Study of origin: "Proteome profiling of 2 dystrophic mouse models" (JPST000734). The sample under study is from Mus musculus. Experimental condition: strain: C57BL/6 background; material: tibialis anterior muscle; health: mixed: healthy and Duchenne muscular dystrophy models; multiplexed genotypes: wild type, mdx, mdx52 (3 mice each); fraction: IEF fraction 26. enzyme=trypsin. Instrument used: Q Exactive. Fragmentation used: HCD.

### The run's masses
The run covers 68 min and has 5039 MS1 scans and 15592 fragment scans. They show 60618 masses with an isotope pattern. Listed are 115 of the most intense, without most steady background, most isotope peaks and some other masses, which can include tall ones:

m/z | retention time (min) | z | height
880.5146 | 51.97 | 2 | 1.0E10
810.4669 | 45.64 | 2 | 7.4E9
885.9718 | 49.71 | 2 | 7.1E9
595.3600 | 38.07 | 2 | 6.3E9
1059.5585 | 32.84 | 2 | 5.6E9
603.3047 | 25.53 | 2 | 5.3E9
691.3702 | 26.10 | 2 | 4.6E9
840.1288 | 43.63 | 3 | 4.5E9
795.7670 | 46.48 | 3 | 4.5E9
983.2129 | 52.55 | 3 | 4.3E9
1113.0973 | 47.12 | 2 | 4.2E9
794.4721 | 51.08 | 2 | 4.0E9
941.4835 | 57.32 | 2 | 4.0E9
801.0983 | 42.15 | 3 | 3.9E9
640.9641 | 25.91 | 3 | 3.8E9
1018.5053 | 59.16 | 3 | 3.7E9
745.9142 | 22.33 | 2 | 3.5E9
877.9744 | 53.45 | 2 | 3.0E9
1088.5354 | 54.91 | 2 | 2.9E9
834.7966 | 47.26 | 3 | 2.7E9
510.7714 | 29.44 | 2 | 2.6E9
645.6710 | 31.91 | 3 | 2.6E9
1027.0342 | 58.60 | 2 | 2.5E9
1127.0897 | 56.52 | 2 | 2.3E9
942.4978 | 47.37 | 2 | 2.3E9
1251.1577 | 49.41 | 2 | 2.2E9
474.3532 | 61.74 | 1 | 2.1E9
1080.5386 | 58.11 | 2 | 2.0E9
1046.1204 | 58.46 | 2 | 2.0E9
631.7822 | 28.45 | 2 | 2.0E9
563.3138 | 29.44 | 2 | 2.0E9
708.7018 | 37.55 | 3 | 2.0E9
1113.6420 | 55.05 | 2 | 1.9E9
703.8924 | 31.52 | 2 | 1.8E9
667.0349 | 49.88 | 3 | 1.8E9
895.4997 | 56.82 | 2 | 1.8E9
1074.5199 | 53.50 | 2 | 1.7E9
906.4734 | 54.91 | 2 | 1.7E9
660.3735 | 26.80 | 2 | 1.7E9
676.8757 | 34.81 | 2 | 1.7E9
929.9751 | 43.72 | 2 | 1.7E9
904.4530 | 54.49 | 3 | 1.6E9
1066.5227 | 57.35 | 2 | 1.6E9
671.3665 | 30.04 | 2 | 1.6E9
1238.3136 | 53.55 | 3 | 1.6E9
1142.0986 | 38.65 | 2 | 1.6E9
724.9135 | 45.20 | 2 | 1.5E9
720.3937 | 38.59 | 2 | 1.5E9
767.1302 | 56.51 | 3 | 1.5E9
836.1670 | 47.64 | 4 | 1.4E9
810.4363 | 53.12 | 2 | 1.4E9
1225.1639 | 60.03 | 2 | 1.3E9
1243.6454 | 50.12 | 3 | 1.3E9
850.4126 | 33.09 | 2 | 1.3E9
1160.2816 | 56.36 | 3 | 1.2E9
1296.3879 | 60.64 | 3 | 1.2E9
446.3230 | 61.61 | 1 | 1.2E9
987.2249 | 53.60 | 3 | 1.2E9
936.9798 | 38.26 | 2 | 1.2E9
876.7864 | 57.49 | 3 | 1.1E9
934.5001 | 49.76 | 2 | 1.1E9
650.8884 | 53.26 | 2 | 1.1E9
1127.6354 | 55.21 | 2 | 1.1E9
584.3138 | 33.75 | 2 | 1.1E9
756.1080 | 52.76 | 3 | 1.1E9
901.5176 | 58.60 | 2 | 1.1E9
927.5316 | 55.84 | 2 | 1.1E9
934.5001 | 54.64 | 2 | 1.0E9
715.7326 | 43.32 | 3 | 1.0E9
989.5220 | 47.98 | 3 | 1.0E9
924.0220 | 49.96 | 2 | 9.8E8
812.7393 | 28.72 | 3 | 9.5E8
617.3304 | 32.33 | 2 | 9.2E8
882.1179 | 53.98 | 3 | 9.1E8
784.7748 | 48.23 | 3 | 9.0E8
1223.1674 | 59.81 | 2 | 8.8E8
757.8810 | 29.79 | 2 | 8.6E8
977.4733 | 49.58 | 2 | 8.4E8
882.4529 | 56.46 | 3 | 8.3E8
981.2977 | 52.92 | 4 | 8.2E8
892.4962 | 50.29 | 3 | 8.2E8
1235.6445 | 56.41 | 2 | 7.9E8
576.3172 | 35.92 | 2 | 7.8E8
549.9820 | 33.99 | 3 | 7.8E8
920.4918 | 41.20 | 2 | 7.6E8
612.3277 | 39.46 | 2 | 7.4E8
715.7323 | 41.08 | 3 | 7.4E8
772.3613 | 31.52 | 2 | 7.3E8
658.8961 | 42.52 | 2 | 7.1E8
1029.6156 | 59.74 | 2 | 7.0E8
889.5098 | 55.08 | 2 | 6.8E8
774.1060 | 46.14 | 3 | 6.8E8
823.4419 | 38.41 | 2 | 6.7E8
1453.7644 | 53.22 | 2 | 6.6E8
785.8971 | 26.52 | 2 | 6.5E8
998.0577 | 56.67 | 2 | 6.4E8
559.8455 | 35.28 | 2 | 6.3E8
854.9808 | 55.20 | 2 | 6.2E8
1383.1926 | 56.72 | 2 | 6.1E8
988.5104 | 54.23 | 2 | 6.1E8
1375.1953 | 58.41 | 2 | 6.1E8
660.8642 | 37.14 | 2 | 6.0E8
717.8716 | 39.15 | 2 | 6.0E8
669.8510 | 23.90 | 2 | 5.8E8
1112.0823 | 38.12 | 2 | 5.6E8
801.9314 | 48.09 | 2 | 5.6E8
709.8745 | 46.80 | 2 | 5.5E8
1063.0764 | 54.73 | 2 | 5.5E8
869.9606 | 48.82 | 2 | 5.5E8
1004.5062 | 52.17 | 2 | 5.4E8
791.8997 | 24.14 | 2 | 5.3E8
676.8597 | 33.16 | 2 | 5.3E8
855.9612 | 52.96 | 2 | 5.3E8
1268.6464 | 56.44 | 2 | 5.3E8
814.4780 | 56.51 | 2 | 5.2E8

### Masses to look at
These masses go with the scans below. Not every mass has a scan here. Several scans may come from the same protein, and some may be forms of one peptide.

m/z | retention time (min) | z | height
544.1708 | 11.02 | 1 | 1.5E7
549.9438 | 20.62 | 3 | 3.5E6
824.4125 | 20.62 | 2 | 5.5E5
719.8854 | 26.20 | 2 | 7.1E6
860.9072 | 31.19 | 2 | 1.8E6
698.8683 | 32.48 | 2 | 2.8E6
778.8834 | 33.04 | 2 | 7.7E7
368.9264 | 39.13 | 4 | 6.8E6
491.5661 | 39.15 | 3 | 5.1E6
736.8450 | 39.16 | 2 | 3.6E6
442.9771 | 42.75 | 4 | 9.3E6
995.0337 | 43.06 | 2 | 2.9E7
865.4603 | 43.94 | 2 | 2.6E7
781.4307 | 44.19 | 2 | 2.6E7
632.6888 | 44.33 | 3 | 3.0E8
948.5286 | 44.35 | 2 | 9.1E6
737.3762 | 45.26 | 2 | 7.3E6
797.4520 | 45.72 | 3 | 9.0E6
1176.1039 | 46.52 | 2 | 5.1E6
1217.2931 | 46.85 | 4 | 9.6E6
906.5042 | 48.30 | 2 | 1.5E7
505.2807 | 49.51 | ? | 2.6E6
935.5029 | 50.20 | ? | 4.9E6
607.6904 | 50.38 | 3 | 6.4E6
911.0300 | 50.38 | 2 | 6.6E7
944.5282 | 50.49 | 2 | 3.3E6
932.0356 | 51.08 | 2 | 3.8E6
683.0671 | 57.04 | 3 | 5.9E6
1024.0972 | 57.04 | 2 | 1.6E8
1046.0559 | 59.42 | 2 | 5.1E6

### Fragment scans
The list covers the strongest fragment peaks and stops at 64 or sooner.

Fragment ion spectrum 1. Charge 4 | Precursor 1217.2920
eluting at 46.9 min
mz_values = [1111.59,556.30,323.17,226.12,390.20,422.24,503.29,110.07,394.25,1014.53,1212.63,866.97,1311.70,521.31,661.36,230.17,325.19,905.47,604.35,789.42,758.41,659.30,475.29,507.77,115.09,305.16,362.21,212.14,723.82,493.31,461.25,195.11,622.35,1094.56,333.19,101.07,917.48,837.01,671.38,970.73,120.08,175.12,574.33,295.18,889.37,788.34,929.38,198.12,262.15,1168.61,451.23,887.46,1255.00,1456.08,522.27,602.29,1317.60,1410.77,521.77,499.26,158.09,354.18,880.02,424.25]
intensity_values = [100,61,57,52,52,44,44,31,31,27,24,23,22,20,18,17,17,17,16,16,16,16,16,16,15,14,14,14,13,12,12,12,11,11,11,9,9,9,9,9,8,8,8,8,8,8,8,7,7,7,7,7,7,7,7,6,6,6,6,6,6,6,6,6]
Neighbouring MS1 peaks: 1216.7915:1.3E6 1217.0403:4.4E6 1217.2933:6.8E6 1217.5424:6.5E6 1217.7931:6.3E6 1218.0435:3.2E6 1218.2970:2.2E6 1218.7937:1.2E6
Best hit: (+229.16)-C(+57.02)IPASFHC(+57.02)DEESDC(+57.02)PDRSDEFGC(+57.02)MPPQVVTPPQQSIQASR with an M+2 precursor (confidence 98%)
Protein: Basement membrane-specific heparan sulfate proteoglycan core protein (Hspg2, Q05793)
Assignments:
101.07	imm(Q)
110.07	imm(H)
120.08	imm(F)
158.09	y(1)-NH3+
175.12	y(1)+
195.11	internal PP
198.12	internal PQ-CO
226.12	internal PQ
230.17	tag ion
262.15	y(2)+
323.17	internal PPQ
325.19	internal PQV
333.19	y(3)+
354.18	internal PQQ
362.21	a(1)+
390.20	b(1)+
422.24	internal PPQV
424.25	internal PQVV
451.23	internal PPQQ
461.25	y(4)+
475.29	a(2)+
499.26	y(9)-NH3++
503.29	b(2)+
507.77	y(9)++
521.31	internal PPQVV
521.77	b(7)++
522.27	b(7)++ M+1
556.30	y(10)++
574.33	y(5)+
622.35	internal PPQVVT
659.30	b(9)++
661.36	y(6)+
671.38	b(4)+
723.82	b(10)++
758.41	b(5)+
788.34	b(11)++
789.42	y(7)+
866.97	y(16)++
887.46	b(6)-H2O+
889.37	b(13)++
905.47	b(6)+
917.48	y(8)+
1014.53	y(9)+
1094.56	y(10)-NH3+
1111.59	y(10)+
1212.63	y(11)+
1311.70	y(12)+
1317.60	b(9)+
1410.77	y(13)+

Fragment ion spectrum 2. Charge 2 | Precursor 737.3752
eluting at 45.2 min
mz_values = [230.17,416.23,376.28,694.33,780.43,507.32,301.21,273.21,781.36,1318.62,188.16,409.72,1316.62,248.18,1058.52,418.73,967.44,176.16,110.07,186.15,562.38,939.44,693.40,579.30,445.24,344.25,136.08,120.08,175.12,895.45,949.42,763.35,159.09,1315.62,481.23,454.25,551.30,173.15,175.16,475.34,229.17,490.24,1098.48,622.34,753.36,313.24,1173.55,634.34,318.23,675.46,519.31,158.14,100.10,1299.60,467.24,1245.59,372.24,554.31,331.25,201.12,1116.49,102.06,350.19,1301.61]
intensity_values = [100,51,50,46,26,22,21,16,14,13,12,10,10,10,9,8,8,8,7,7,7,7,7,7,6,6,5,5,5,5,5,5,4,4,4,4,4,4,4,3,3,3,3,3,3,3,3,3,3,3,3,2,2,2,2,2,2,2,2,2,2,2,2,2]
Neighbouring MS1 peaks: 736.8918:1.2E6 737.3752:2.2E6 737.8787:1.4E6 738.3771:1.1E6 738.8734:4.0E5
Best hit: (+229.16)-ADYN(+0.98)SWMK(+229.16) (confidence 99%)
Protein: Nebulin (Neb, A0A571BF58)
Assignments:
136.08	imm(Y)
159.09	imm(W)
230.17	tag ion
273.21	a(1)+
301.21	b(1)+
376.28	y(1)+
416.23	b(2)+
507.32	y(2)+
551.30	a(3)+
579.30	b(3)+
693.40	y(3)+
694.33	b(4)+
753.36	a(5)+
763.35	b(5)-H2O+
780.43	y(4)+
781.36	b(5)+
895.45	y(5)+
939.44	a(6)+
949.42	b(6)-H2O+
967.44	b(6)+
1058.52	y(6)+
1098.48	b(7)+
1173.55	y(7)+

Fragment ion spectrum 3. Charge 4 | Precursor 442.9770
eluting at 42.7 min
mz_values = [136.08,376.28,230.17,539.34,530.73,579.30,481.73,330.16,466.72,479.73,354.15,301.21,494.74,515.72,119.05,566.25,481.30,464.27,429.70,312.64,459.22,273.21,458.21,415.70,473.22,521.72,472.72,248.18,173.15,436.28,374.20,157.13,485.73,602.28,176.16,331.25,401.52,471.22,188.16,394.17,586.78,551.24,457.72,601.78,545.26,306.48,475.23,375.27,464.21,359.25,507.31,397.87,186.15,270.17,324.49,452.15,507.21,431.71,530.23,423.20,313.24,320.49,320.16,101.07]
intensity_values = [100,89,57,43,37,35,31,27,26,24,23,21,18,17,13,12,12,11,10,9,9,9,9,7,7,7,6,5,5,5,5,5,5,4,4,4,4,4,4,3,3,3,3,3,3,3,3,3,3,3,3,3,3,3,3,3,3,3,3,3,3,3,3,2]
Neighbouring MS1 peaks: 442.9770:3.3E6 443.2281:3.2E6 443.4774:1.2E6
Best hit: (+229.16)-AYDLQSDAVYK(+229.16) with a calcium ion in place of two protons (+37.947 Da) (unlocalised) (confidence 90%)
Protein: Nebulin (Neb, A0A571BF58)
Assignments:
101.07	imm(Q)
136.08	imm(Y)
230.17	tag ion
270.17	y(2)++
273.21	a(1)+
301.21	b(1)+
359.25	y(1)-NH3+
376.28	y(1)+
423.20	y(5)-NH3++
431.71	y(5)++
436.28	a(2)+
464.27	b(2)+
475.23	y(6)++
539.34	y(2)+
579.30	b(3)+

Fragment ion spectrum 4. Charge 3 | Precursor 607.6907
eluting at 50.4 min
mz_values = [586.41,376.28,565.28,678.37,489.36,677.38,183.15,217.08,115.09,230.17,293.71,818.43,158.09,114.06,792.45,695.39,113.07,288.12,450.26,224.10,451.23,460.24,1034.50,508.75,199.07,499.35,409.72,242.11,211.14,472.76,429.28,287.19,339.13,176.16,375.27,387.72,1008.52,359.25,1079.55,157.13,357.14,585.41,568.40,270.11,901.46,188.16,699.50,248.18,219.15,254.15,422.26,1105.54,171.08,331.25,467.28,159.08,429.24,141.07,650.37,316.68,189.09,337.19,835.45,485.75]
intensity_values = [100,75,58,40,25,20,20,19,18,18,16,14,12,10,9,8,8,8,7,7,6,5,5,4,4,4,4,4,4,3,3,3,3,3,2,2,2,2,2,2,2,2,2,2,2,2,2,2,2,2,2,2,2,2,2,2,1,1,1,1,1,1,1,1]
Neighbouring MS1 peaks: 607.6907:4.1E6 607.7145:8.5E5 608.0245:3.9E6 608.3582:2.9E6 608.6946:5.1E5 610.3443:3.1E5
Best hit: (+229.16)-GYDLR(+0.98)TDAIPIK(+229.16) (confidence 90%)
Protein: Nebulin (Neb, A0A571BF58)
Assignments:
183.15	internal IP-CO
189.09	internal TD-CO
199.07	internal TD-H2O
211.14	internal IP
217.08	internal TD
230.17	tag ion
270.11	internal TDA-H2O
287.19	b(1)+
288.12	internal TDA
293.71	y(3)++
359.25	y(1)-NH3+
376.28	y(1)+
409.72	b(5)-NH3++
422.26	a(2)+
450.26	b(2)+
460.24	b(6)-NH3++
489.36	y(2)+
565.28	b(3)+
568.40	y(3)-H2O+
586.41	y(3)+
650.37	a(4)+
678.37	b(4)+
699.50	y(4)+
818.43	b(5)-NH3+
835.45	b(5)+
1034.50	b(7)-NH3+
1105.54	b(8)-NH3+

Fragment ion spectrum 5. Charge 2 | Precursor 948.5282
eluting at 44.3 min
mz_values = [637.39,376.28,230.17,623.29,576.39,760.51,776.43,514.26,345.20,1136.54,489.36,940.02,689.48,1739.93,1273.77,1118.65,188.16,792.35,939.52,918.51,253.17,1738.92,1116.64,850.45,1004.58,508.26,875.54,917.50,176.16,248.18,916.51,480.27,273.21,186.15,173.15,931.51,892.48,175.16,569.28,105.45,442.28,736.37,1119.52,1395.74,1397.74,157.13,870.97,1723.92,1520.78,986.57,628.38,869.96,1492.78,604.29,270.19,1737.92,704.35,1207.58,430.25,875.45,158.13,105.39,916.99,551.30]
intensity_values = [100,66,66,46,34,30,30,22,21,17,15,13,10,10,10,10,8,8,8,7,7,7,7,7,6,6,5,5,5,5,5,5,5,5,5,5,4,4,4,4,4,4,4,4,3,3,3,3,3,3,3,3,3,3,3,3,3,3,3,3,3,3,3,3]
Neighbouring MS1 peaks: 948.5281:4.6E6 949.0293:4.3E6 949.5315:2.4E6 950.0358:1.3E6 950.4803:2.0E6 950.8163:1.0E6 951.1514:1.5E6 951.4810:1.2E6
Best hit: (+229.16)-DYDLREDAISIK(+229.16) (confidence 99%)
Protein: Nebulin (Neb, A0A571BF58)
Assignments:
230.17	tag ion
270.19	internal LR
345.20	b(1)+
376.28	y(1)+
480.27	a(2)+
489.36	y(2)+
508.26	b(2)+
514.26	internal DLRE
576.39	y(3)+
604.29	b(8)++
623.29	b(3)+
628.38	y(9)-H2O++
637.39	y(9)++
689.48	y(4)+
704.35	b(10)++
736.37	b(4)+
760.51	y(5)+
776.43	y(11)++
875.45	b(5)-NH3+
875.54	y(6)+
892.48	b(5)+
939.52	parent-H2O++
940.02	parent-NH3++
986.57	y(7)-H2O+
1004.58	y(7)+
1119.52	b(7)-NH3+
1136.54	b(7)+
1207.58	b(8)+
1273.77	y(9)+
1520.78	b(11)+

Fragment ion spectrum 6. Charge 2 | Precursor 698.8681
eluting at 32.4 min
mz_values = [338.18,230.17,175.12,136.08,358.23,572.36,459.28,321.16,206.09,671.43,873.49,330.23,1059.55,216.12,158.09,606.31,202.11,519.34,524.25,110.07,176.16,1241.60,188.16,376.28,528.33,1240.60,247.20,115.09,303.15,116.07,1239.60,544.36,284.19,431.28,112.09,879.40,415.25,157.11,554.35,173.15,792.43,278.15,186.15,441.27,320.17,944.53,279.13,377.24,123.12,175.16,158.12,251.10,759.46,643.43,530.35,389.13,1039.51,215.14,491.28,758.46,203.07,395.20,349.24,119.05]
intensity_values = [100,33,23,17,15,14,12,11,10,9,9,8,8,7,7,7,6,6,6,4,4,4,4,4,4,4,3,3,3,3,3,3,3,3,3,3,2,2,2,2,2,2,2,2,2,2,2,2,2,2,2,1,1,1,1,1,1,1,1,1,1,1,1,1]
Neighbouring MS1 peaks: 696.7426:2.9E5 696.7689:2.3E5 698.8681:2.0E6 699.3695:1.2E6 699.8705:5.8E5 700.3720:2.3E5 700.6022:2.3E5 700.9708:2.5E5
Best hit: (+229.16)-QTLVSDADYR (confidence 99%)
Protein: Nebulin (Neb, A0A571BF58)
Assignments:
112.09	imm(R-NH3)
136.08	imm(Y)
157.11	y(1)-H2O+
158.09	y(1)-NH3+
175.12	y(1)+
203.07	internal SD
215.14	internal TL
230.17	tag ion
320.17	y(2)-H2O+
321.16	y(2)-NH3+
330.23	a(1)+
338.18	y(2)+
358.23	b(1)+
389.13	internal SDAD
431.28	a(2)+
441.27	b(2)-H2O+
459.28	b(2)+
524.25	y(4)+
544.36	a(3)+
554.35	b(3)-H2O+
572.36	b(3)+
643.43	a(4)+
671.43	b(4)+
758.46	b(5)+
873.49	b(6)+
944.53	b(7)+
1039.51	y(9)+
1059.55	b(8)+

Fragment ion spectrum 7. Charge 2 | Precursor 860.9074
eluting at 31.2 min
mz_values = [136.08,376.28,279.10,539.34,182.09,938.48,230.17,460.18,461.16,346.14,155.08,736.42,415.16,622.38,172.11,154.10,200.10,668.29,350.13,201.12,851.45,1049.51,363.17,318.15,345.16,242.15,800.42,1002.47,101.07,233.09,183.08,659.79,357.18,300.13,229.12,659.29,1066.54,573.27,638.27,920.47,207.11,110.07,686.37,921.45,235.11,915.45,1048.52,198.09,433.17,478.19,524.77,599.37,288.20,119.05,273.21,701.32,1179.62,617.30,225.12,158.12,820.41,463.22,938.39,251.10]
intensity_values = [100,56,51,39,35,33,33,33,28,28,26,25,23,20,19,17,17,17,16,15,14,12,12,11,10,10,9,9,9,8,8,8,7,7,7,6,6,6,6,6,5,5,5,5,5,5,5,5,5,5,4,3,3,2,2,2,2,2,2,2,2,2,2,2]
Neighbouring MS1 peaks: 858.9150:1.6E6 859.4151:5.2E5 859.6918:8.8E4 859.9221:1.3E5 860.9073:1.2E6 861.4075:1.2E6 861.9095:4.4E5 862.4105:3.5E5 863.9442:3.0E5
Best hit: QAYDLQSDNM(+15.99)YK(+229.16) (confidence 99%)
Protein: Nebulin (Neb, A0A571BF58)
Assignments:
101.07	a(1)+
136.08	imm(Y)
172.11	a(2)+
182.09	b(2)-H2O+
183.08	b(2)-NH3+
200.10	b(2)+
201.12	internal DL-CO
207.11	internal AY-CO
229.12	internal DL
230.17	tag ion
235.11	internal AY
242.15	internal LQ
251.10	internal YD-CO
279.10	internal YD
345.16	b(3)-H2O+
346.14	b(3)-NH3+
350.13	internal AYD
357.18	internal DLQ
363.17	b(3)+
376.28	y(1)+
460.18	b(4)-H2O+
461.16	b(4)-NH3+
463.22	internal AYDL
478.19	b(4)+
539.34	y(2)+
573.27	b(5)-H2O+
622.38	y(3)-CH4SO+
686.37	y(3)+
701.32	b(6)-H2O+
736.42	y(4)-CH4SO+
800.42	y(4)+
851.45	y(5)-CH4SO+
915.45	y(5)+
938.48	y(6)-CH4SO+
1002.47	y(6)+
1066.54	y(7)-CH4SO+
1179.62	y(8)-CH4SO+

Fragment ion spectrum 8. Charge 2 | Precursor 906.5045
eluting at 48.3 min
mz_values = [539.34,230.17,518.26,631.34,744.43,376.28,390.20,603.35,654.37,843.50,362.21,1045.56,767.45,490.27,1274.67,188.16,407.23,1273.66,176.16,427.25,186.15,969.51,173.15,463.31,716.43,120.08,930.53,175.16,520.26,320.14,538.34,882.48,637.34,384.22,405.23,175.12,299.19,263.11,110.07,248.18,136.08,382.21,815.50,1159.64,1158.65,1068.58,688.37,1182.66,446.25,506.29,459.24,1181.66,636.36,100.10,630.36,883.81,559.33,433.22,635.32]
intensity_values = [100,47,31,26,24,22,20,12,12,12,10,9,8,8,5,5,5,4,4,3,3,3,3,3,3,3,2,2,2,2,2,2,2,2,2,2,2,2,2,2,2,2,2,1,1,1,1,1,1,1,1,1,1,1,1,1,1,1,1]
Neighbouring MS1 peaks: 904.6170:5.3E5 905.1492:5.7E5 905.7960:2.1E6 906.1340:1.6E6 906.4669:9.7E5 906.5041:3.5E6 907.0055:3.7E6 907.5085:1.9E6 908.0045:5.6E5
Best hit: (+229.16)-C(+57.02)QILVSDIDYK(+229.16) (confidence 99%)
Protein: Nebulin (Neb, A0A571BF58)
Assignments:
136.08	imm(Y)
230.17	tag ion
362.21	a(1)+
376.28	y(1)+
390.20	b(1)+
490.27	a(2)+
518.26	b(2)+
539.34	y(2)+
603.35	a(3)+
631.34	b(3)+
636.36	y(3)-H2O+
637.34	y(3)-NH3+
654.37	y(3)+
716.43	a(4)+
744.43	b(4)+
767.45	y(4)+
815.50	a(5)+
843.50	b(5)+
882.48	y(5)+
930.53	b(6)+
969.51	y(6)+
1045.56	b(7)+
1068.58	y(7)+
1158.65	b(8)+
1181.66	y(8)+
1182.66	y(8)+ M+1
1273.66	b(9)+
1274.67	b(9)+ M+1

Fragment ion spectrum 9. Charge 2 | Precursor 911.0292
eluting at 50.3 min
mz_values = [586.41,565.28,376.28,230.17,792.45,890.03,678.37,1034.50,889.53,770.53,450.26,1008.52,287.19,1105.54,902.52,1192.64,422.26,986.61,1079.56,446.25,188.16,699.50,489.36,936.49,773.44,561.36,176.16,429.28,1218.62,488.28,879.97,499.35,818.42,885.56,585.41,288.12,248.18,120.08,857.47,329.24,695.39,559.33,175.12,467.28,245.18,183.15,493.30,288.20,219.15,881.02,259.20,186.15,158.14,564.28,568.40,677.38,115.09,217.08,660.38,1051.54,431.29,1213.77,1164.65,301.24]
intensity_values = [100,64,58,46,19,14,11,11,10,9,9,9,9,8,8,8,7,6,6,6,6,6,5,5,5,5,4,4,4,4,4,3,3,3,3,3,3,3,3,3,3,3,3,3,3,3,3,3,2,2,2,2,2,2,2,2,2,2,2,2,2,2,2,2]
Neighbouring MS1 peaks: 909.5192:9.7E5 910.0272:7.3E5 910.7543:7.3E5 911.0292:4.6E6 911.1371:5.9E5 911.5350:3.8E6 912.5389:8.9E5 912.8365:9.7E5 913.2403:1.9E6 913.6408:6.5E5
The same neutral mass as scan 4, in a different charge state and at about the same time. Recurring here: scan 4's b(1)+, b(2)+, b(3)+, b(4)+, y(1)+, y(2)+, y(3)+ and y(4)+.
Best hit: (+229.16)-GYDLR(+0.98)TDAIPIK(+229.16) (confidence 85%)
Protein: Nebulin (Neb, A0A571BF58)
Assignments:
217.08	internal TD
230.17	tag ion
259.20	a(1)+
287.19	b(1)+
288.12	internal TDA
376.28	y(1)+
422.26	a(2)+
450.26	b(2)+
489.36	y(2)+
565.28	b(3)+
568.40	y(3)-H2O+
586.41	y(3)+
678.37	b(4)+
699.50	y(4)+
770.53	y(5)+
818.42	b(5)-NH3+
885.56	y(6)+
902.52	parent-NH3++
986.61	y(7)+
1034.50	b(7)-NH3+
1105.54	b(8)-NH3+
1218.62	b(9)-NH3+

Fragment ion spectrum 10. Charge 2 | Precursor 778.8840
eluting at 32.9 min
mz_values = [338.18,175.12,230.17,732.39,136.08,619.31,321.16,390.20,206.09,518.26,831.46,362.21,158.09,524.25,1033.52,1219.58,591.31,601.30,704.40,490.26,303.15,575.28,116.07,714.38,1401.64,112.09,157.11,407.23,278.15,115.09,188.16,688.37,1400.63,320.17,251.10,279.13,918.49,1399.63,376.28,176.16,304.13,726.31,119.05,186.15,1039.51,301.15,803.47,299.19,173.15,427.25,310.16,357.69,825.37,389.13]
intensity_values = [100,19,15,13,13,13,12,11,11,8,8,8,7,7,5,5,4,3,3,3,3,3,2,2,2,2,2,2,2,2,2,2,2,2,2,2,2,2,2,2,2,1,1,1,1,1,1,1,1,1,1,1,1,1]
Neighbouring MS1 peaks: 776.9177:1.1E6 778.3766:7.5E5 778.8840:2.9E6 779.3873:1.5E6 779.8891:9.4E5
Compared with scan 6, the neutral mass is about 160.03 Da heavier. Recurring here: that scan's y(1)+, y(2)+, y(4)+ and y(9)+. Shifted by that mass: that scan's b(1)+ to 518.26 (b(2)+ here), b(2)+ to 619.31 (b(3)+ here), b(3)+ to 732.39 (b(4)+ here), b(4)+ to 831.46 (b(5)+ here), b(5)+ to 918.49 (b(6)+ here).
Best hit: (+229.16)-C(+57.02)QTLVSDADYR (confidence 99%)
Protein: Nebulin (Neb, A0A571BF58)
Assignments:
112.09	imm(R-NH3)
136.08	imm(Y)
157.11	y(1)-H2O+
158.09	y(1)-NH3+
175.12	y(1)+
230.17	tag ion
320.17	y(2)-H2O+
321.16	y(2)-NH3+
338.18	y(2)+
362.21	a(1)+
389.13	internal SDAD
390.20	b(1)+
490.26	a(2)+
518.26	b(2)+
524.25	y(4)+
575.28	y(10)-H2O++
591.31	a(3)+
601.30	b(3)-H2O+
619.31	b(3)+
704.40	a(4)+
714.38	b(4)-H2O+
726.31	y(6)+
732.39	b(4)+
803.47	a(5)+
825.37	y(7)+
831.46	b(5)+
918.49	b(6)+
1033.52	b(7)+
1039.51	y(9)+
1219.58	b(9)+

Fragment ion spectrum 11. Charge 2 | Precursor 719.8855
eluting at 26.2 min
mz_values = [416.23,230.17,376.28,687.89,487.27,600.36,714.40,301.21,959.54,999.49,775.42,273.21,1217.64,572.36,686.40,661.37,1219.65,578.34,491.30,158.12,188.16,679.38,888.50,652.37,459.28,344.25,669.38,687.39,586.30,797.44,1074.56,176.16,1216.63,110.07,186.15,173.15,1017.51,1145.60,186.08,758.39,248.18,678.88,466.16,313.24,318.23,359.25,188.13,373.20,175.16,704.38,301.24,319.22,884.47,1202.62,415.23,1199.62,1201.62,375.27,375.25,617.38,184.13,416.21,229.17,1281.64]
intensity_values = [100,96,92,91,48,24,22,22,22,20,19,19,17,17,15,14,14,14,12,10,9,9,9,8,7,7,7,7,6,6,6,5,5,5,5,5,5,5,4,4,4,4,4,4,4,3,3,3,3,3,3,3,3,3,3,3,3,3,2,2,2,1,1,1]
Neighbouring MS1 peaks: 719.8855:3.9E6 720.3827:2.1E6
Best hit: (+229.16)-AN(+0.98)AINM(+15.99)SDK(+229.16) (confidence 99%)
Protein: Nebulin (Neb, A0A571BF58)
Assignments:
230.17	tag ion
273.21	a(1)+
301.21	b(1)+
359.25	y(1)-NH3+
376.28	y(1)+
416.23	b(2)+
459.28	a(3)+
487.27	b(3)+
491.30	y(2)+
572.36	a(4)+
578.34	y(3)+
600.36	b(4)+
661.37	y(4)-CH4SO+
686.40	a(5)+
687.89	parent-CH4SO++
714.40	b(5)+
775.42	y(5)-CH4SO+
797.44	b(6)-CH4SO+
884.47	b(7)-CH4SO+
888.50	y(6)-CH4SO+
959.54	y(7)-CH4SO+
999.49	b(8)-CH4SO+
1074.56	y(8)-CH4SO+

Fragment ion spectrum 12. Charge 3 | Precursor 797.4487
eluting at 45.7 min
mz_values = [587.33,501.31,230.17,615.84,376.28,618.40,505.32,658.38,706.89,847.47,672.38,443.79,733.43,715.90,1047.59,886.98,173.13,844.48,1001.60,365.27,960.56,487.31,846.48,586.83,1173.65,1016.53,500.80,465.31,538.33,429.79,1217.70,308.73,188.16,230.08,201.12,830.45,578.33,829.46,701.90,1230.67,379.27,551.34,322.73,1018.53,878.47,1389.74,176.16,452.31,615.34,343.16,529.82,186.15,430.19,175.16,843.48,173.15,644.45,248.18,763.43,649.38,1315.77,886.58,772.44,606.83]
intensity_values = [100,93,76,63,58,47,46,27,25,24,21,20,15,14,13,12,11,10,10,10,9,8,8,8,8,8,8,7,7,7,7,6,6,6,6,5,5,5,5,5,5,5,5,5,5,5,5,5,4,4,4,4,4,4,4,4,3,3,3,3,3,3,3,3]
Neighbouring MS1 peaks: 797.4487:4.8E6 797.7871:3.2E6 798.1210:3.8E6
Best hit: (+229.16)-GK(+229.16)LEDGDGISLNDIEK(+229.16) (confidence 99%)
Protein: CBP80/20-dependent translation initiation factor (Ctif, Q6PEE2)
Assignments:
173.13	internal IS-CO
201.12	internal IS
230.08	internal ND
230.17	tag ion
322.73	b(2)++
343.16	internal LND
376.28	y(1)+
379.27	b(3)++
430.19	internal SLND
443.79	b(4)++
487.31	y(2)-H2O+
501.31	b(5)++
505.32	y(2)+
529.82	b(6)++
578.33	b(7)-H2O++
587.33	b(7)++
606.83	b(8)-H2O++
615.84	b(8)++
618.40	y(3)+
644.45	b(2)+
672.38	b(9)++
706.89	b(10)-H2O++
715.90	b(10)++
733.43	y(4)+
763.43	b(11)-H2O++
772.44	b(11)++
829.46	b(12)++
830.45	y(5)-NH3+
847.47	y(5)+
878.47	b(13)-NH3++
886.58	b(4)+
886.98	b(13)++
960.56	y(6)+
1001.60	b(5)+
1047.59	y(7)+
1173.65	b(7)+
1217.70	y(9)+
1230.67	b(8)+
1389.74	y(11)+

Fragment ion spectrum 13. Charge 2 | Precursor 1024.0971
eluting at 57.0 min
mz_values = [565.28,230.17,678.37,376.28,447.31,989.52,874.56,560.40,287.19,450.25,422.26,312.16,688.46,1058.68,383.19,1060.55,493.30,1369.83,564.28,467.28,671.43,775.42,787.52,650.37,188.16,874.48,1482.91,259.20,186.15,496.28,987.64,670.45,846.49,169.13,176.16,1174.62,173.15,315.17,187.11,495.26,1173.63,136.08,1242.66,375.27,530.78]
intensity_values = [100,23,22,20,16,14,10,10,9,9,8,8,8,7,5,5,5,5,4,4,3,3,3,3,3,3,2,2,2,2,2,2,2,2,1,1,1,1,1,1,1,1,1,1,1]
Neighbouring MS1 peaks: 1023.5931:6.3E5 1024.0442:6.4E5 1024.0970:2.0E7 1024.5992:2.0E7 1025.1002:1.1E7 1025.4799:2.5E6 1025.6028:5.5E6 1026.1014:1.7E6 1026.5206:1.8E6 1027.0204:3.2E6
Best hit: (+229.16)-GYDLPVDAISVQLAK(+229.16) (confidence 99%)
Protein: Nebulin (Neb, A0A571BF58)
Assignments:
136.08	imm(Y)
187.11	internal SV
230.17	tag ion
259.20	a(1)+
287.19	b(1)+
312.16	internal PVD
315.17	internal SVQ
376.28	y(1)+
383.19	internal PVDA
422.26	a(2)+
447.31	y(2)+
450.25	b(2)+
496.28	internal PVDAI
560.40	y(3)+
565.28	b(3)+
650.37	a(4)+
670.45	y(4)-H2O+
671.43	y(4)-NH3+
678.37	b(4)+
688.46	y(4)+
775.42	b(5)+
787.52	y(5)+
846.49	a(6)+
874.48	b(6)+
874.56	y(6)+
987.64	y(7)+
989.52	b(7)+
1058.68	y(8)+
1060.55	b(8)+
1173.63	b(9)+
1242.66	b(10)-H2O+
1369.83	y(11)+
1482.91	y(12)+

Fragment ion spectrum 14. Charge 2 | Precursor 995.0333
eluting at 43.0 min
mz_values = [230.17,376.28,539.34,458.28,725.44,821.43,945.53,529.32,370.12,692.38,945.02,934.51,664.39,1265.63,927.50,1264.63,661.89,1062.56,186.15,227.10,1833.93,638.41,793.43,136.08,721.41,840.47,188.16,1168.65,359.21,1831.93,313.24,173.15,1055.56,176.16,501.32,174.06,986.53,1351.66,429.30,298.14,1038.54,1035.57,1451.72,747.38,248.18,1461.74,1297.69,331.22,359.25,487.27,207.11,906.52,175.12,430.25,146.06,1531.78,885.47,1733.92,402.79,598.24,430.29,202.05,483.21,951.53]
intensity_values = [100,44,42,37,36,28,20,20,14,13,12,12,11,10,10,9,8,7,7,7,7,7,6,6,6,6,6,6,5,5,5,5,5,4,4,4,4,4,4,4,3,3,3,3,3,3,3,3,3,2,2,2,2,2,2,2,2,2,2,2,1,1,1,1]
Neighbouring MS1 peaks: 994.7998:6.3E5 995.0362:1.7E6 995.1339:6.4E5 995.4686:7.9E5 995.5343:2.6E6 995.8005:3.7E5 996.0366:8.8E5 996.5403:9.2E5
Best hit: (+229.16)-K(+100.02)AYELQSDSVYK(+229.16) (confidence 90%)
Protein: Nebulin (Neb, A0A571BF58)
Assignments:
136.08	imm(Y)
230.17	tag ion
359.25	y(1)-NH3+
376.28	y(1)+
430.29	a(1)+
458.28	b(1)+
501.32	a(2)+
529.32	b(2)+
539.34	y(2)+
638.41	y(3)+
664.39	a(3)+
692.38	b(3)+
725.44	y(4)+
793.43	a(4)+
821.43	b(4)+
840.47	y(5)+
906.52	a(5)+
927.50	y(6)+
934.51	b(5)+
1038.54	y(7)-NH3+
1055.56	y(7)+
1062.56	b(6)+
1168.65	y(8)+
1264.63	b(8)+
1265.63	b(8)+ M+1
1297.69	y(9)+
1351.66	b(9)+
1531.78	y(11)+

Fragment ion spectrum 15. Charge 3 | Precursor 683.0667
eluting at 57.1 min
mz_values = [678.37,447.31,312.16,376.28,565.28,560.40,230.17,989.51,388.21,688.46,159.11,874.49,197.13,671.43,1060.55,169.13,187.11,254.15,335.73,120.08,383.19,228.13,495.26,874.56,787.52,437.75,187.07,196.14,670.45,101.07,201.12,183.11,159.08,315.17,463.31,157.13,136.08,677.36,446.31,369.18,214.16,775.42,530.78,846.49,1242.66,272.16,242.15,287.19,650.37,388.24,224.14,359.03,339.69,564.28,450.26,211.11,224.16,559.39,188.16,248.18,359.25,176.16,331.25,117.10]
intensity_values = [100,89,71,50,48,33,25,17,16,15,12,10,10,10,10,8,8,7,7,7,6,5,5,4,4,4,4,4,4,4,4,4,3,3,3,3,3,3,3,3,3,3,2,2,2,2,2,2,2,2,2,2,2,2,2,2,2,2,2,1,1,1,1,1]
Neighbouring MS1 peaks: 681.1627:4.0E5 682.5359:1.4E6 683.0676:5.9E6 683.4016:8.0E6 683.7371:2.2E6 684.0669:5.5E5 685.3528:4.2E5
Same neutral mass as scan 13, in a different charge state and at about the same time. Recurring here: scan 13's b(7)+, b(8)+, y(1)+, y(2)+, y(3)+, y(4)+, y(5)+ and y(6)+.
Best hit: (+229.16)-GYDLPVDAISVQLAK(+229.16) (confidence 99%)
Protein: Nebulin (Neb, A0A571BF58)
Assignments:
101.07	imm(Q)
136.08	imm(Y)
159.08	internal DA-CO
159.11	internal SV-CO
169.13	internal PV-CO
183.11	internal IS-H2O
187.07	internal DA
187.11	internal SV
197.13	internal PV
201.12	internal IS
214.16	internal QL-CO
224.16	y(2)++
228.13	internal VQ
230.17	tag ion
242.15	internal QL
254.15	internal AIS-H2O
272.16	internal AIS
287.19	b(1)+
312.16	internal PVD
315.17	internal SVQ
359.25	y(1)-NH3+
376.28	y(1)+
383.19	internal PVDA
447.31	y(2)+
450.26	b(2)+
560.40	y(3)+
565.28	b(3)+
650.37	a(4)+
670.45	y(4)-H2O+
671.43	y(4)-NH3+
678.37	b(4)+
688.46	y(4)+
775.42	b(5)+
787.52	y(5)+
846.49	a(6)+
874.49	b(6)+
874.56	y(6)+
989.51	b(7)+
1060.55	b(8)+
1242.66	b(10)-H2O+

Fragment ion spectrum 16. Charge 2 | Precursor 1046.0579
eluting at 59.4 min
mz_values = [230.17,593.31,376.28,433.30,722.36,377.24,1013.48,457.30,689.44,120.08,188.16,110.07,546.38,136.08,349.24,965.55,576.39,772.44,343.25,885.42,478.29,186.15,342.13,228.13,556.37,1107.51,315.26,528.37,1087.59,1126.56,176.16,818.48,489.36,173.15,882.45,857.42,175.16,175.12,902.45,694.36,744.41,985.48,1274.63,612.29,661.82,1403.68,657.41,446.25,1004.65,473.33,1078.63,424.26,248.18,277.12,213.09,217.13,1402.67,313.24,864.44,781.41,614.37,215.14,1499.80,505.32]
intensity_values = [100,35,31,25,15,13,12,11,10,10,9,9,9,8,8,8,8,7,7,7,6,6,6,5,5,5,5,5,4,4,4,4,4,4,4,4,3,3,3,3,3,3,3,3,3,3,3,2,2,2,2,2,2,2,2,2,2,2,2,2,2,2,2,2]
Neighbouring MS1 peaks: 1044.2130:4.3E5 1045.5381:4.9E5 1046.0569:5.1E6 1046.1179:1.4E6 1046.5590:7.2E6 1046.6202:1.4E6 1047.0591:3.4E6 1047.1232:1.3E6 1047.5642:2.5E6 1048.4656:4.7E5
Best hit: (+229.16)-FTDEYQLFEE(+14.02)LGK(+229.16) (confidence 85%)
Protein: Calcium/calmodulin-dependent protein kinase type II subunit delta (Camk2d, Q6PHZ2)
Assignments:
120.08	imm(F)
136.08	imm(Y)
230.17	tag ion
277.12	internal FE
349.24	a(1)+
376.28	y(1)+
377.24	b(1)+
433.30	y(2)+
478.29	b(2)+
528.37	y(3)-H2O+
546.38	y(3)+
593.31	b(3)+
689.44	y(4)+
694.36	a(4)+
722.36	b(4)+
818.48	y(5)+
857.42	a(5)+
885.42	b(5)+
965.55	y(6)+
985.48	a(6)+
1013.48	b(6)+
1078.63	y(7)+
1126.56	b(7)+
1402.67	b(9)+
1403.68	b(9)+ M+1

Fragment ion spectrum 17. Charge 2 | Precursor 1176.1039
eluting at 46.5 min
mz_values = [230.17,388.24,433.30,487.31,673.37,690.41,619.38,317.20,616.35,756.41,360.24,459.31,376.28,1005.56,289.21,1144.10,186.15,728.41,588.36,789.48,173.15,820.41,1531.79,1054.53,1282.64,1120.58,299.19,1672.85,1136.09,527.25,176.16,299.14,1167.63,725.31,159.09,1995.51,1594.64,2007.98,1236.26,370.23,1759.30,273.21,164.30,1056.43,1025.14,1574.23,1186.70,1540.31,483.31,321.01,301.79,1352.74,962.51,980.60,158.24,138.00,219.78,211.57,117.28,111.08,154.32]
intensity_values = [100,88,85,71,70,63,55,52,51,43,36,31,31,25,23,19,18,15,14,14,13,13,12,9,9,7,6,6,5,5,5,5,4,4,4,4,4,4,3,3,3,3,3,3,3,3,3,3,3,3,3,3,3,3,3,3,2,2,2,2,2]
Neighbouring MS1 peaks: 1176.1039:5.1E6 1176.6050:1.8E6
Best hit: (+229.16)-SAVEGM(+15.99)PSNLDSEVAWGK(+229.16) (confidence 99%)
Protein: Dystrophin (Dmd, P11531)
Assignments:
159.09	imm(W)
230.17	tag ion
289.21	a(1)+
299.14	internal PSN
317.20	b(1)+
360.24	a(2)+
370.23	b(2)-H2O+
376.28	y(1)+
388.24	b(2)+
433.30	y(2)+
459.31	a(3)+
487.31	b(3)+
527.25	internal PSNLD
588.36	a(4)+
616.35	b(4)+
619.38	y(3)+
673.37	b(5)+
690.41	y(4)+
756.41	b(6)-CH4SO+
789.48	y(5)+
820.41	b(6)+
1005.56	y(7)+
1054.53	b(9)-CH4SO+
1120.58	y(8)+
1144.10	parent-CH4SO++
1167.63	b(10)-CH4SO+
1282.64	b(11)-CH4SO+
1531.79	y(12)+

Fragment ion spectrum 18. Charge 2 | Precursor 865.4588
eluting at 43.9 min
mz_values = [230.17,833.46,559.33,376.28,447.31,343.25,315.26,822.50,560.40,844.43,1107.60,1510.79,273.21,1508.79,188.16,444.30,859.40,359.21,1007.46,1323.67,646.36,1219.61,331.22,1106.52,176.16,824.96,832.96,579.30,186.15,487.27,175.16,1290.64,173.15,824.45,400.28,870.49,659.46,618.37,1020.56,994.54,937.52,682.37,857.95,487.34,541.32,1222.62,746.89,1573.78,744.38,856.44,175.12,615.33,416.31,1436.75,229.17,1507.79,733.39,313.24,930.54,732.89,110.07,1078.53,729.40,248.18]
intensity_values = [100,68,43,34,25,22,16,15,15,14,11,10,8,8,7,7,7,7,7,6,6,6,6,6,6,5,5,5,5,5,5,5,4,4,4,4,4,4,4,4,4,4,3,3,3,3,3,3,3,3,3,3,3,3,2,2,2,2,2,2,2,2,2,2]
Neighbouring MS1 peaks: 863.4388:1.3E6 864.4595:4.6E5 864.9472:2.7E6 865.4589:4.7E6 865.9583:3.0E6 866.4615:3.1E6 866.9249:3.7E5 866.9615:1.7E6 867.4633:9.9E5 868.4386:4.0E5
Best hit: (+229.16)-LTDSM(+15.99)DM(+31.99)VLAK(+229.16) (confidence 90%)
Protein: Nebulin (Neb, A0A571BF58)
Assignments:
230.17	tag ion
315.26	a(1)+
343.25	b(1)+
376.28	y(1)+
416.31	a(2)+
444.30	b(2)+
447.31	y(2)+
541.32	b(3)-H2O+
559.33	b(3)+
560.40	y(3)+
618.37	a(4)+
646.36	b(4)+
659.46	y(4)+
729.40	b(5)-CH4SO+
822.50	y(5)+
833.46	parent-CH4SO++
844.43	b(6)-CH4SO+
937.52	y(6)+
1007.46	b(7)-CH4SO+
1020.56	y(7)-CH4SO+
1106.52	b(8)-CH4SO+
1219.61	b(9)-CH4SO+
1222.62	y(9)-CH4SO+
1290.64	b(10)-CH4SO+
1323.67	y(10)-CH4SO+

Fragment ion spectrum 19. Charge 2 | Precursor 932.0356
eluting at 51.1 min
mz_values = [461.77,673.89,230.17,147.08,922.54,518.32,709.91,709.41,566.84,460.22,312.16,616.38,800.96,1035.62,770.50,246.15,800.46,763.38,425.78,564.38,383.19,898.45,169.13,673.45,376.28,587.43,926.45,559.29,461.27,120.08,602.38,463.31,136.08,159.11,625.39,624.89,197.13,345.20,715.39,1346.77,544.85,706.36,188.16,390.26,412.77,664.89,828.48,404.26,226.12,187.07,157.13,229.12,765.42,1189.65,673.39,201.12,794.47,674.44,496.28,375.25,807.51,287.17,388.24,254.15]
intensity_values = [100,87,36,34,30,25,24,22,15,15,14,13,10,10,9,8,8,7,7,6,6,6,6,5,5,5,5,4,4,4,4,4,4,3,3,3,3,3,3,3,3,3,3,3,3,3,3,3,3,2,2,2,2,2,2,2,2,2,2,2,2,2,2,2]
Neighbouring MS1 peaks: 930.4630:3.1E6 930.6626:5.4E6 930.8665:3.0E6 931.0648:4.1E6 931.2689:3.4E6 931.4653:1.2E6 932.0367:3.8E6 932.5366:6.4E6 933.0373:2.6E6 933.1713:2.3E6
Best hit: (+229.16)-K(+229.16)GYDLPVDAISVQ (confidence 99%)
Protein: Nebulin (Neb, A0A571BF58)
Assignments:
136.08	imm(Y)
147.08	y(1)+
169.13	internal PV-CO
187.07	internal DA
197.13	internal PV
201.12	internal IS
229.12	y(2)-NH3+
230.17	tag ion
246.15	y(2)+
312.16	internal PVD
383.19	internal PVDA
496.28	internal PVDAI
566.84	b(6)++
587.43	b(1)+
616.38	b(7)++
664.89	b(8)-H2O++
673.89	b(8)++
709.41	b(9)++
709.91	b(9)++ M+1
800.46	b(11)-H2O++
800.96	b(11)-H2O++ M+1
807.51	b(3)+
922.54	b(4)+
1035.62	b(5)+
1346.77	b(8)+

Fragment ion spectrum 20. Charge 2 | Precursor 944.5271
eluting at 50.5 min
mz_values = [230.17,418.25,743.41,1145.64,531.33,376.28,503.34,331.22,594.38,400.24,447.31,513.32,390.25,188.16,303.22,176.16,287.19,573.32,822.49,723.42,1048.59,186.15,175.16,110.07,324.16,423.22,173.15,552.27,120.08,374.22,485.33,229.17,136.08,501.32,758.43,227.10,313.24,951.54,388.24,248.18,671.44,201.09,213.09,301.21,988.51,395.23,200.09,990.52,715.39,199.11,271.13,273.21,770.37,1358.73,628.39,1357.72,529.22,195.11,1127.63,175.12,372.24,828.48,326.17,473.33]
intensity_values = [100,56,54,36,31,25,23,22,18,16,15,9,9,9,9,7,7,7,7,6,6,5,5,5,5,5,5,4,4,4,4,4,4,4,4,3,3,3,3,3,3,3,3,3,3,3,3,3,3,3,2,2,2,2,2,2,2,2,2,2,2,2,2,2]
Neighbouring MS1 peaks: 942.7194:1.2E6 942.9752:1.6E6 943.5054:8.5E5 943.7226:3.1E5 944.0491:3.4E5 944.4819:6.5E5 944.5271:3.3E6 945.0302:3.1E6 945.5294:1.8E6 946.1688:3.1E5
Best hit: (+229.16)-TSLPDPPEVEFAK(+229.16) (confidence 99%)
Protein: Nebulin (Neb, A0A571BF58)
Assignments:
120.08	imm(F)
195.11	internal PP
199.11	internal PE-CO
213.09	internal PD
227.10	internal PE
230.17	tag ion
303.22	a(1)+
324.16	internal PPE
326.17	internal LPD
331.22	b(1)+
376.28	y(1)+
390.25	a(2)+
400.24	b(2)-H2O+
418.25	b(2)+
423.22	internal LPDP
447.31	y(2)+
503.34	a(3)+
513.32	b(3)-H2O+
531.33	b(3)+
552.27	internal PPEVE
573.32	y(8)++
594.38	y(3)+
628.39	b(4)+
723.42	y(4)+
743.41	b(5)+
822.49	y(5)+
951.54	y(6)+
1048.59	y(7)+
1127.63	y(8)-H2O+
1145.64	y(8)+
1357.72	y(10)+
1358.73	y(10)+ M+1

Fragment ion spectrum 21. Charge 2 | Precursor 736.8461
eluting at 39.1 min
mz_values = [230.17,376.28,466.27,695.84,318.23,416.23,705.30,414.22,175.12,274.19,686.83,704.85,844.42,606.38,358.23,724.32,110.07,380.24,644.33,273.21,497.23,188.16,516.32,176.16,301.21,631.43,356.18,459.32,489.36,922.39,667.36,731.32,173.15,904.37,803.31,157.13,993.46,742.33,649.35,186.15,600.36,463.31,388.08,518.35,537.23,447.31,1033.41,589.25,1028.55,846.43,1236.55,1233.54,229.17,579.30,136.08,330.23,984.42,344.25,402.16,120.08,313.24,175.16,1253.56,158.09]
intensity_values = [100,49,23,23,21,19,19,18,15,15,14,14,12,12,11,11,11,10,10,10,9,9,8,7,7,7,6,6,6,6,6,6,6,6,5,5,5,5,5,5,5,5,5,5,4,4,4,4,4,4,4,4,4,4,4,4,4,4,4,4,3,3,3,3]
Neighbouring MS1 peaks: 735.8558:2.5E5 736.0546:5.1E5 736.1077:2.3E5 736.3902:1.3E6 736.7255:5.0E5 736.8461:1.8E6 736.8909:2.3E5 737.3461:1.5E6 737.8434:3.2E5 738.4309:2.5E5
Best hit: (+229.16)-ADYADFM(+15.99)K(+229.16) plus a calcium ion in place of two protons (+37.947 Da), site not determined (confidence 90%)
Protein: Nebulin (Neb, A0A571BF58)
Assignments:
120.08	imm(F)
136.08	imm(Y)
230.17	tag ion
273.21	a(1)+
301.21	b(1)+
376.28	y(1)+
416.23	b(2)+
459.32	y(2)-CH4SO+
579.30	b(3)+
606.38	y(3)-CH4SO+
704.85	parent-CH4SO++
803.31	b(5)+
993.46	y(6)-CH4SO+
1033.41	b(7)-CH4SO+

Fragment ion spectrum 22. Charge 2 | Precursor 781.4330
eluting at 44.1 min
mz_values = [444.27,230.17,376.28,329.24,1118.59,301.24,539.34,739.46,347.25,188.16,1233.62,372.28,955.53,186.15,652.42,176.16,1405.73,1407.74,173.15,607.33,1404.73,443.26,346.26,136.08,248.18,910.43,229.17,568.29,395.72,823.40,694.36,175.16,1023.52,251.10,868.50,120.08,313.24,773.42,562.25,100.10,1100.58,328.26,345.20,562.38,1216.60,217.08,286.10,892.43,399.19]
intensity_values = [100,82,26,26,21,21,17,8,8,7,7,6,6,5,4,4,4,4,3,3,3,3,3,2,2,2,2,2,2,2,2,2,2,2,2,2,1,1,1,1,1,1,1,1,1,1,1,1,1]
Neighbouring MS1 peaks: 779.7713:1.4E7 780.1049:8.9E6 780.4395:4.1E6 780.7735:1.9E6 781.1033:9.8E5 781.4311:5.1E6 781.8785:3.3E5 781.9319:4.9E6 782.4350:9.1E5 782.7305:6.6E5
Best hit: (+229.16)-VN(+0.98)YSESLYK(+229.16) (confidence 99%)
Protein: Nebulin (Neb, A0A571BF58)
Assignments:
136.08	imm(Y)
217.08	internal SE
230.17	tag ion
251.10	internal YS
301.24	a(1)+
329.24	b(1)+
376.28	y(1)+
444.27	b(2)+
539.34	y(2)+
607.33	b(3)+
652.42	y(3)+
694.36	b(4)+
739.46	y(4)+
823.40	b(5)+
868.50	y(5)+
892.43	b(6)-H2O+
910.43	b(6)+
955.53	y(6)+
1023.52	b(7)+
1100.58	y(7)-H2O+
1118.59	y(7)+
1216.60	y(8)-NH3+
1233.62	y(8)+

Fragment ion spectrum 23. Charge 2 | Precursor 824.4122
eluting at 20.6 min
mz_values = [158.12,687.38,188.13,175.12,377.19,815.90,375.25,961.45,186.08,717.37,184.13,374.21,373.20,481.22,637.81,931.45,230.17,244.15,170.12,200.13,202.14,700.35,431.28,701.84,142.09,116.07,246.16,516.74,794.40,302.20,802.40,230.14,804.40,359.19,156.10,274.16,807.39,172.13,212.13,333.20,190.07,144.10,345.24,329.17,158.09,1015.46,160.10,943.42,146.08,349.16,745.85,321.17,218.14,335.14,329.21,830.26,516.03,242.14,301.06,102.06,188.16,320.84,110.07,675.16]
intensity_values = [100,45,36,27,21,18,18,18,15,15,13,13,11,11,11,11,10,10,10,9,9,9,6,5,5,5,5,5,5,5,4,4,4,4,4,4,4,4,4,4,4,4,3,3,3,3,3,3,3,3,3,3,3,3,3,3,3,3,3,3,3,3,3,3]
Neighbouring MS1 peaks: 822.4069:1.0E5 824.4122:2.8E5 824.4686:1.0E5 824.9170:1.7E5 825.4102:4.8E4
Best hit: (+229.16)-SREDEDALEQAR (confidence 99%)
Protein: Bromodomain-containing protein 4 (Brd4, Q9ESU6)
Assignments:
102.06	imm(E)
158.09	y(1)-NH3+
175.12	y(1)+
230.17	tag ion
246.16	y(2)+
374.21	y(3)+
481.22	b(6)++
516.74	b(7)++
637.81	b(9)++
687.38	y(6)+
700.35	b(4)-NH3+
701.84	b(10)++
717.37	b(4)+
802.40	y(7)+
815.90	parent-NH3++
931.45	y(8)+
961.45	b(6)+
1015.46	b(7)-NH3+

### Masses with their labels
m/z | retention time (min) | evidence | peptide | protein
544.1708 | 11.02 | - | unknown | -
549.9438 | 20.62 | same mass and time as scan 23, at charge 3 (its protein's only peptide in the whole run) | (+229.16)-SREDEDALEQAR | Brd4 (rests on one peptide)
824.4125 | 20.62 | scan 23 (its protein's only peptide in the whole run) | (+229.16)-SREDEDALEQAR | Brd4 (rests on one peptide)
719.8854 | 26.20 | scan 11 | (+229.16)-AN(+0.98)AINM(+15.99)SDK(+229.16) | Neb
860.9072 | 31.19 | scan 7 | QAYDLQSDNM(+15.99)YK(+229.16) | Neb
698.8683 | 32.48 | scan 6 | (+229.16)-QTLVSDADYR | Neb
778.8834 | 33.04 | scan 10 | (+229.16)-C(+57.02)QTLVSDADYR | Neb
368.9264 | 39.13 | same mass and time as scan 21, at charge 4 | (+229.16)-ADYADFM(+15.99)K(+229.16) + a calcium ion in place of two protons (+37.947 Da) (site open) | Neb
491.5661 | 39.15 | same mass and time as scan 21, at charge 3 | (+229.16)-ADYADFM(+15.99)K(+229.16) with a calcium ion in place of two protons (+37.947 Da) (unlocalised) | Neb
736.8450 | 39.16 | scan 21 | (+229.16)-ADYADFM(+15.99)K(+229.16) with a calcium ion in place of two protons (+37.947 Da); the site is not settled | Neb
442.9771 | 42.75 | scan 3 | (+229.16)-AYDLQSDAVYK(+229.16) + a calcium ion in place of two protons (+37.947 Da) (site open) | Neb
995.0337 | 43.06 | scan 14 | (+229.16)-K(+100.02)AYELQSDSVYK(+229.16) | Neb
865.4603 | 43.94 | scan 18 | (+229.16)-LTDSM(+15.99)DM(+31.99)VLAK(+229.16) | Neb
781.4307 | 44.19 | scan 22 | (+229.16)-VN(+0.98)YSESLYK(+229.16) | Neb
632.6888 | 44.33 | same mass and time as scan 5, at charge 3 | (+229.16)-DYDLREDAISIK(+229.16) | Neb
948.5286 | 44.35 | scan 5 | (+229.16)-DYDLREDAISIK(+229.16) | Neb
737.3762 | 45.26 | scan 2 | (+229.16)-ADYN(+0.98)SWMK(+229.16) | Neb
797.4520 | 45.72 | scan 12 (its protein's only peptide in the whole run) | (+229.16)-GK(+229.16)LEDGDGISLNDIEK(+229.16) | Ctif (rests on one peptide)
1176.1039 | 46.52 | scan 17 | (+229.16)-SAVEGM(+15.99)PSNLDSEVAWGK(+229.16) | Dmd
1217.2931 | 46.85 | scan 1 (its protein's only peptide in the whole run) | (+229.16)-C(+57.02)IPASFHC(+57.02)DEESDC(+57.02)PDRSDEFGC(+57.02)MPPQVVTPPQQSIQASR with an M+2 precursor | Hspg2 (rests on one peptide)
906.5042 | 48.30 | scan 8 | (+229.16)-C(+57.02)QILVSDIDYK(+229.16) | Neb
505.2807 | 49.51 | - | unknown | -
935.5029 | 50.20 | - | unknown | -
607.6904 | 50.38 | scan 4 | (+229.16)-GYDLR(+0.98)TDAIPIK(+229.16) | Neb
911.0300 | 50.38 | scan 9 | (+229.16)-GYDLR(+0.98)TDAIPIK(+229.16) | Neb
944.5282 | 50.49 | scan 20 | (+229.16)-TSLPDPPEVEFAK(+229.16) | Neb
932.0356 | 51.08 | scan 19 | (+229.16)-K(+229.16)GYDLPVDAISVQ | Neb
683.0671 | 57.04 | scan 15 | (+229.16)-GYDLPVDAISVQLAK(+229.16) | Neb
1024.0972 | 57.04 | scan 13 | (+229.16)-GYDLPVDAISVQLAK(+229.16) | Neb
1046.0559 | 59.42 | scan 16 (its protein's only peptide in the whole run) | (+229.16)-FTDEYQLFEE(+14.02)LGK(+229.16) | Camk2d (rests on one peptide)

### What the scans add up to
- Scans 2, 3, 4, 5, 6, 7, 8, 9, 10, 11, 13, 14, 15, 18, 19, 20, 21 and 22: 16 peptides of Nebulin (Neb, A0A571BF58). These scans cover residues 249-261, 945-952, 1921-1928, 2013-2021, 2034-2045, 2211-2221, 2277-2292, 2610-2620, 2883-2894, 2989-2997, 3096-3106, 3856-3866, 3979-3990 and 4098-4109 of its 7523 residues.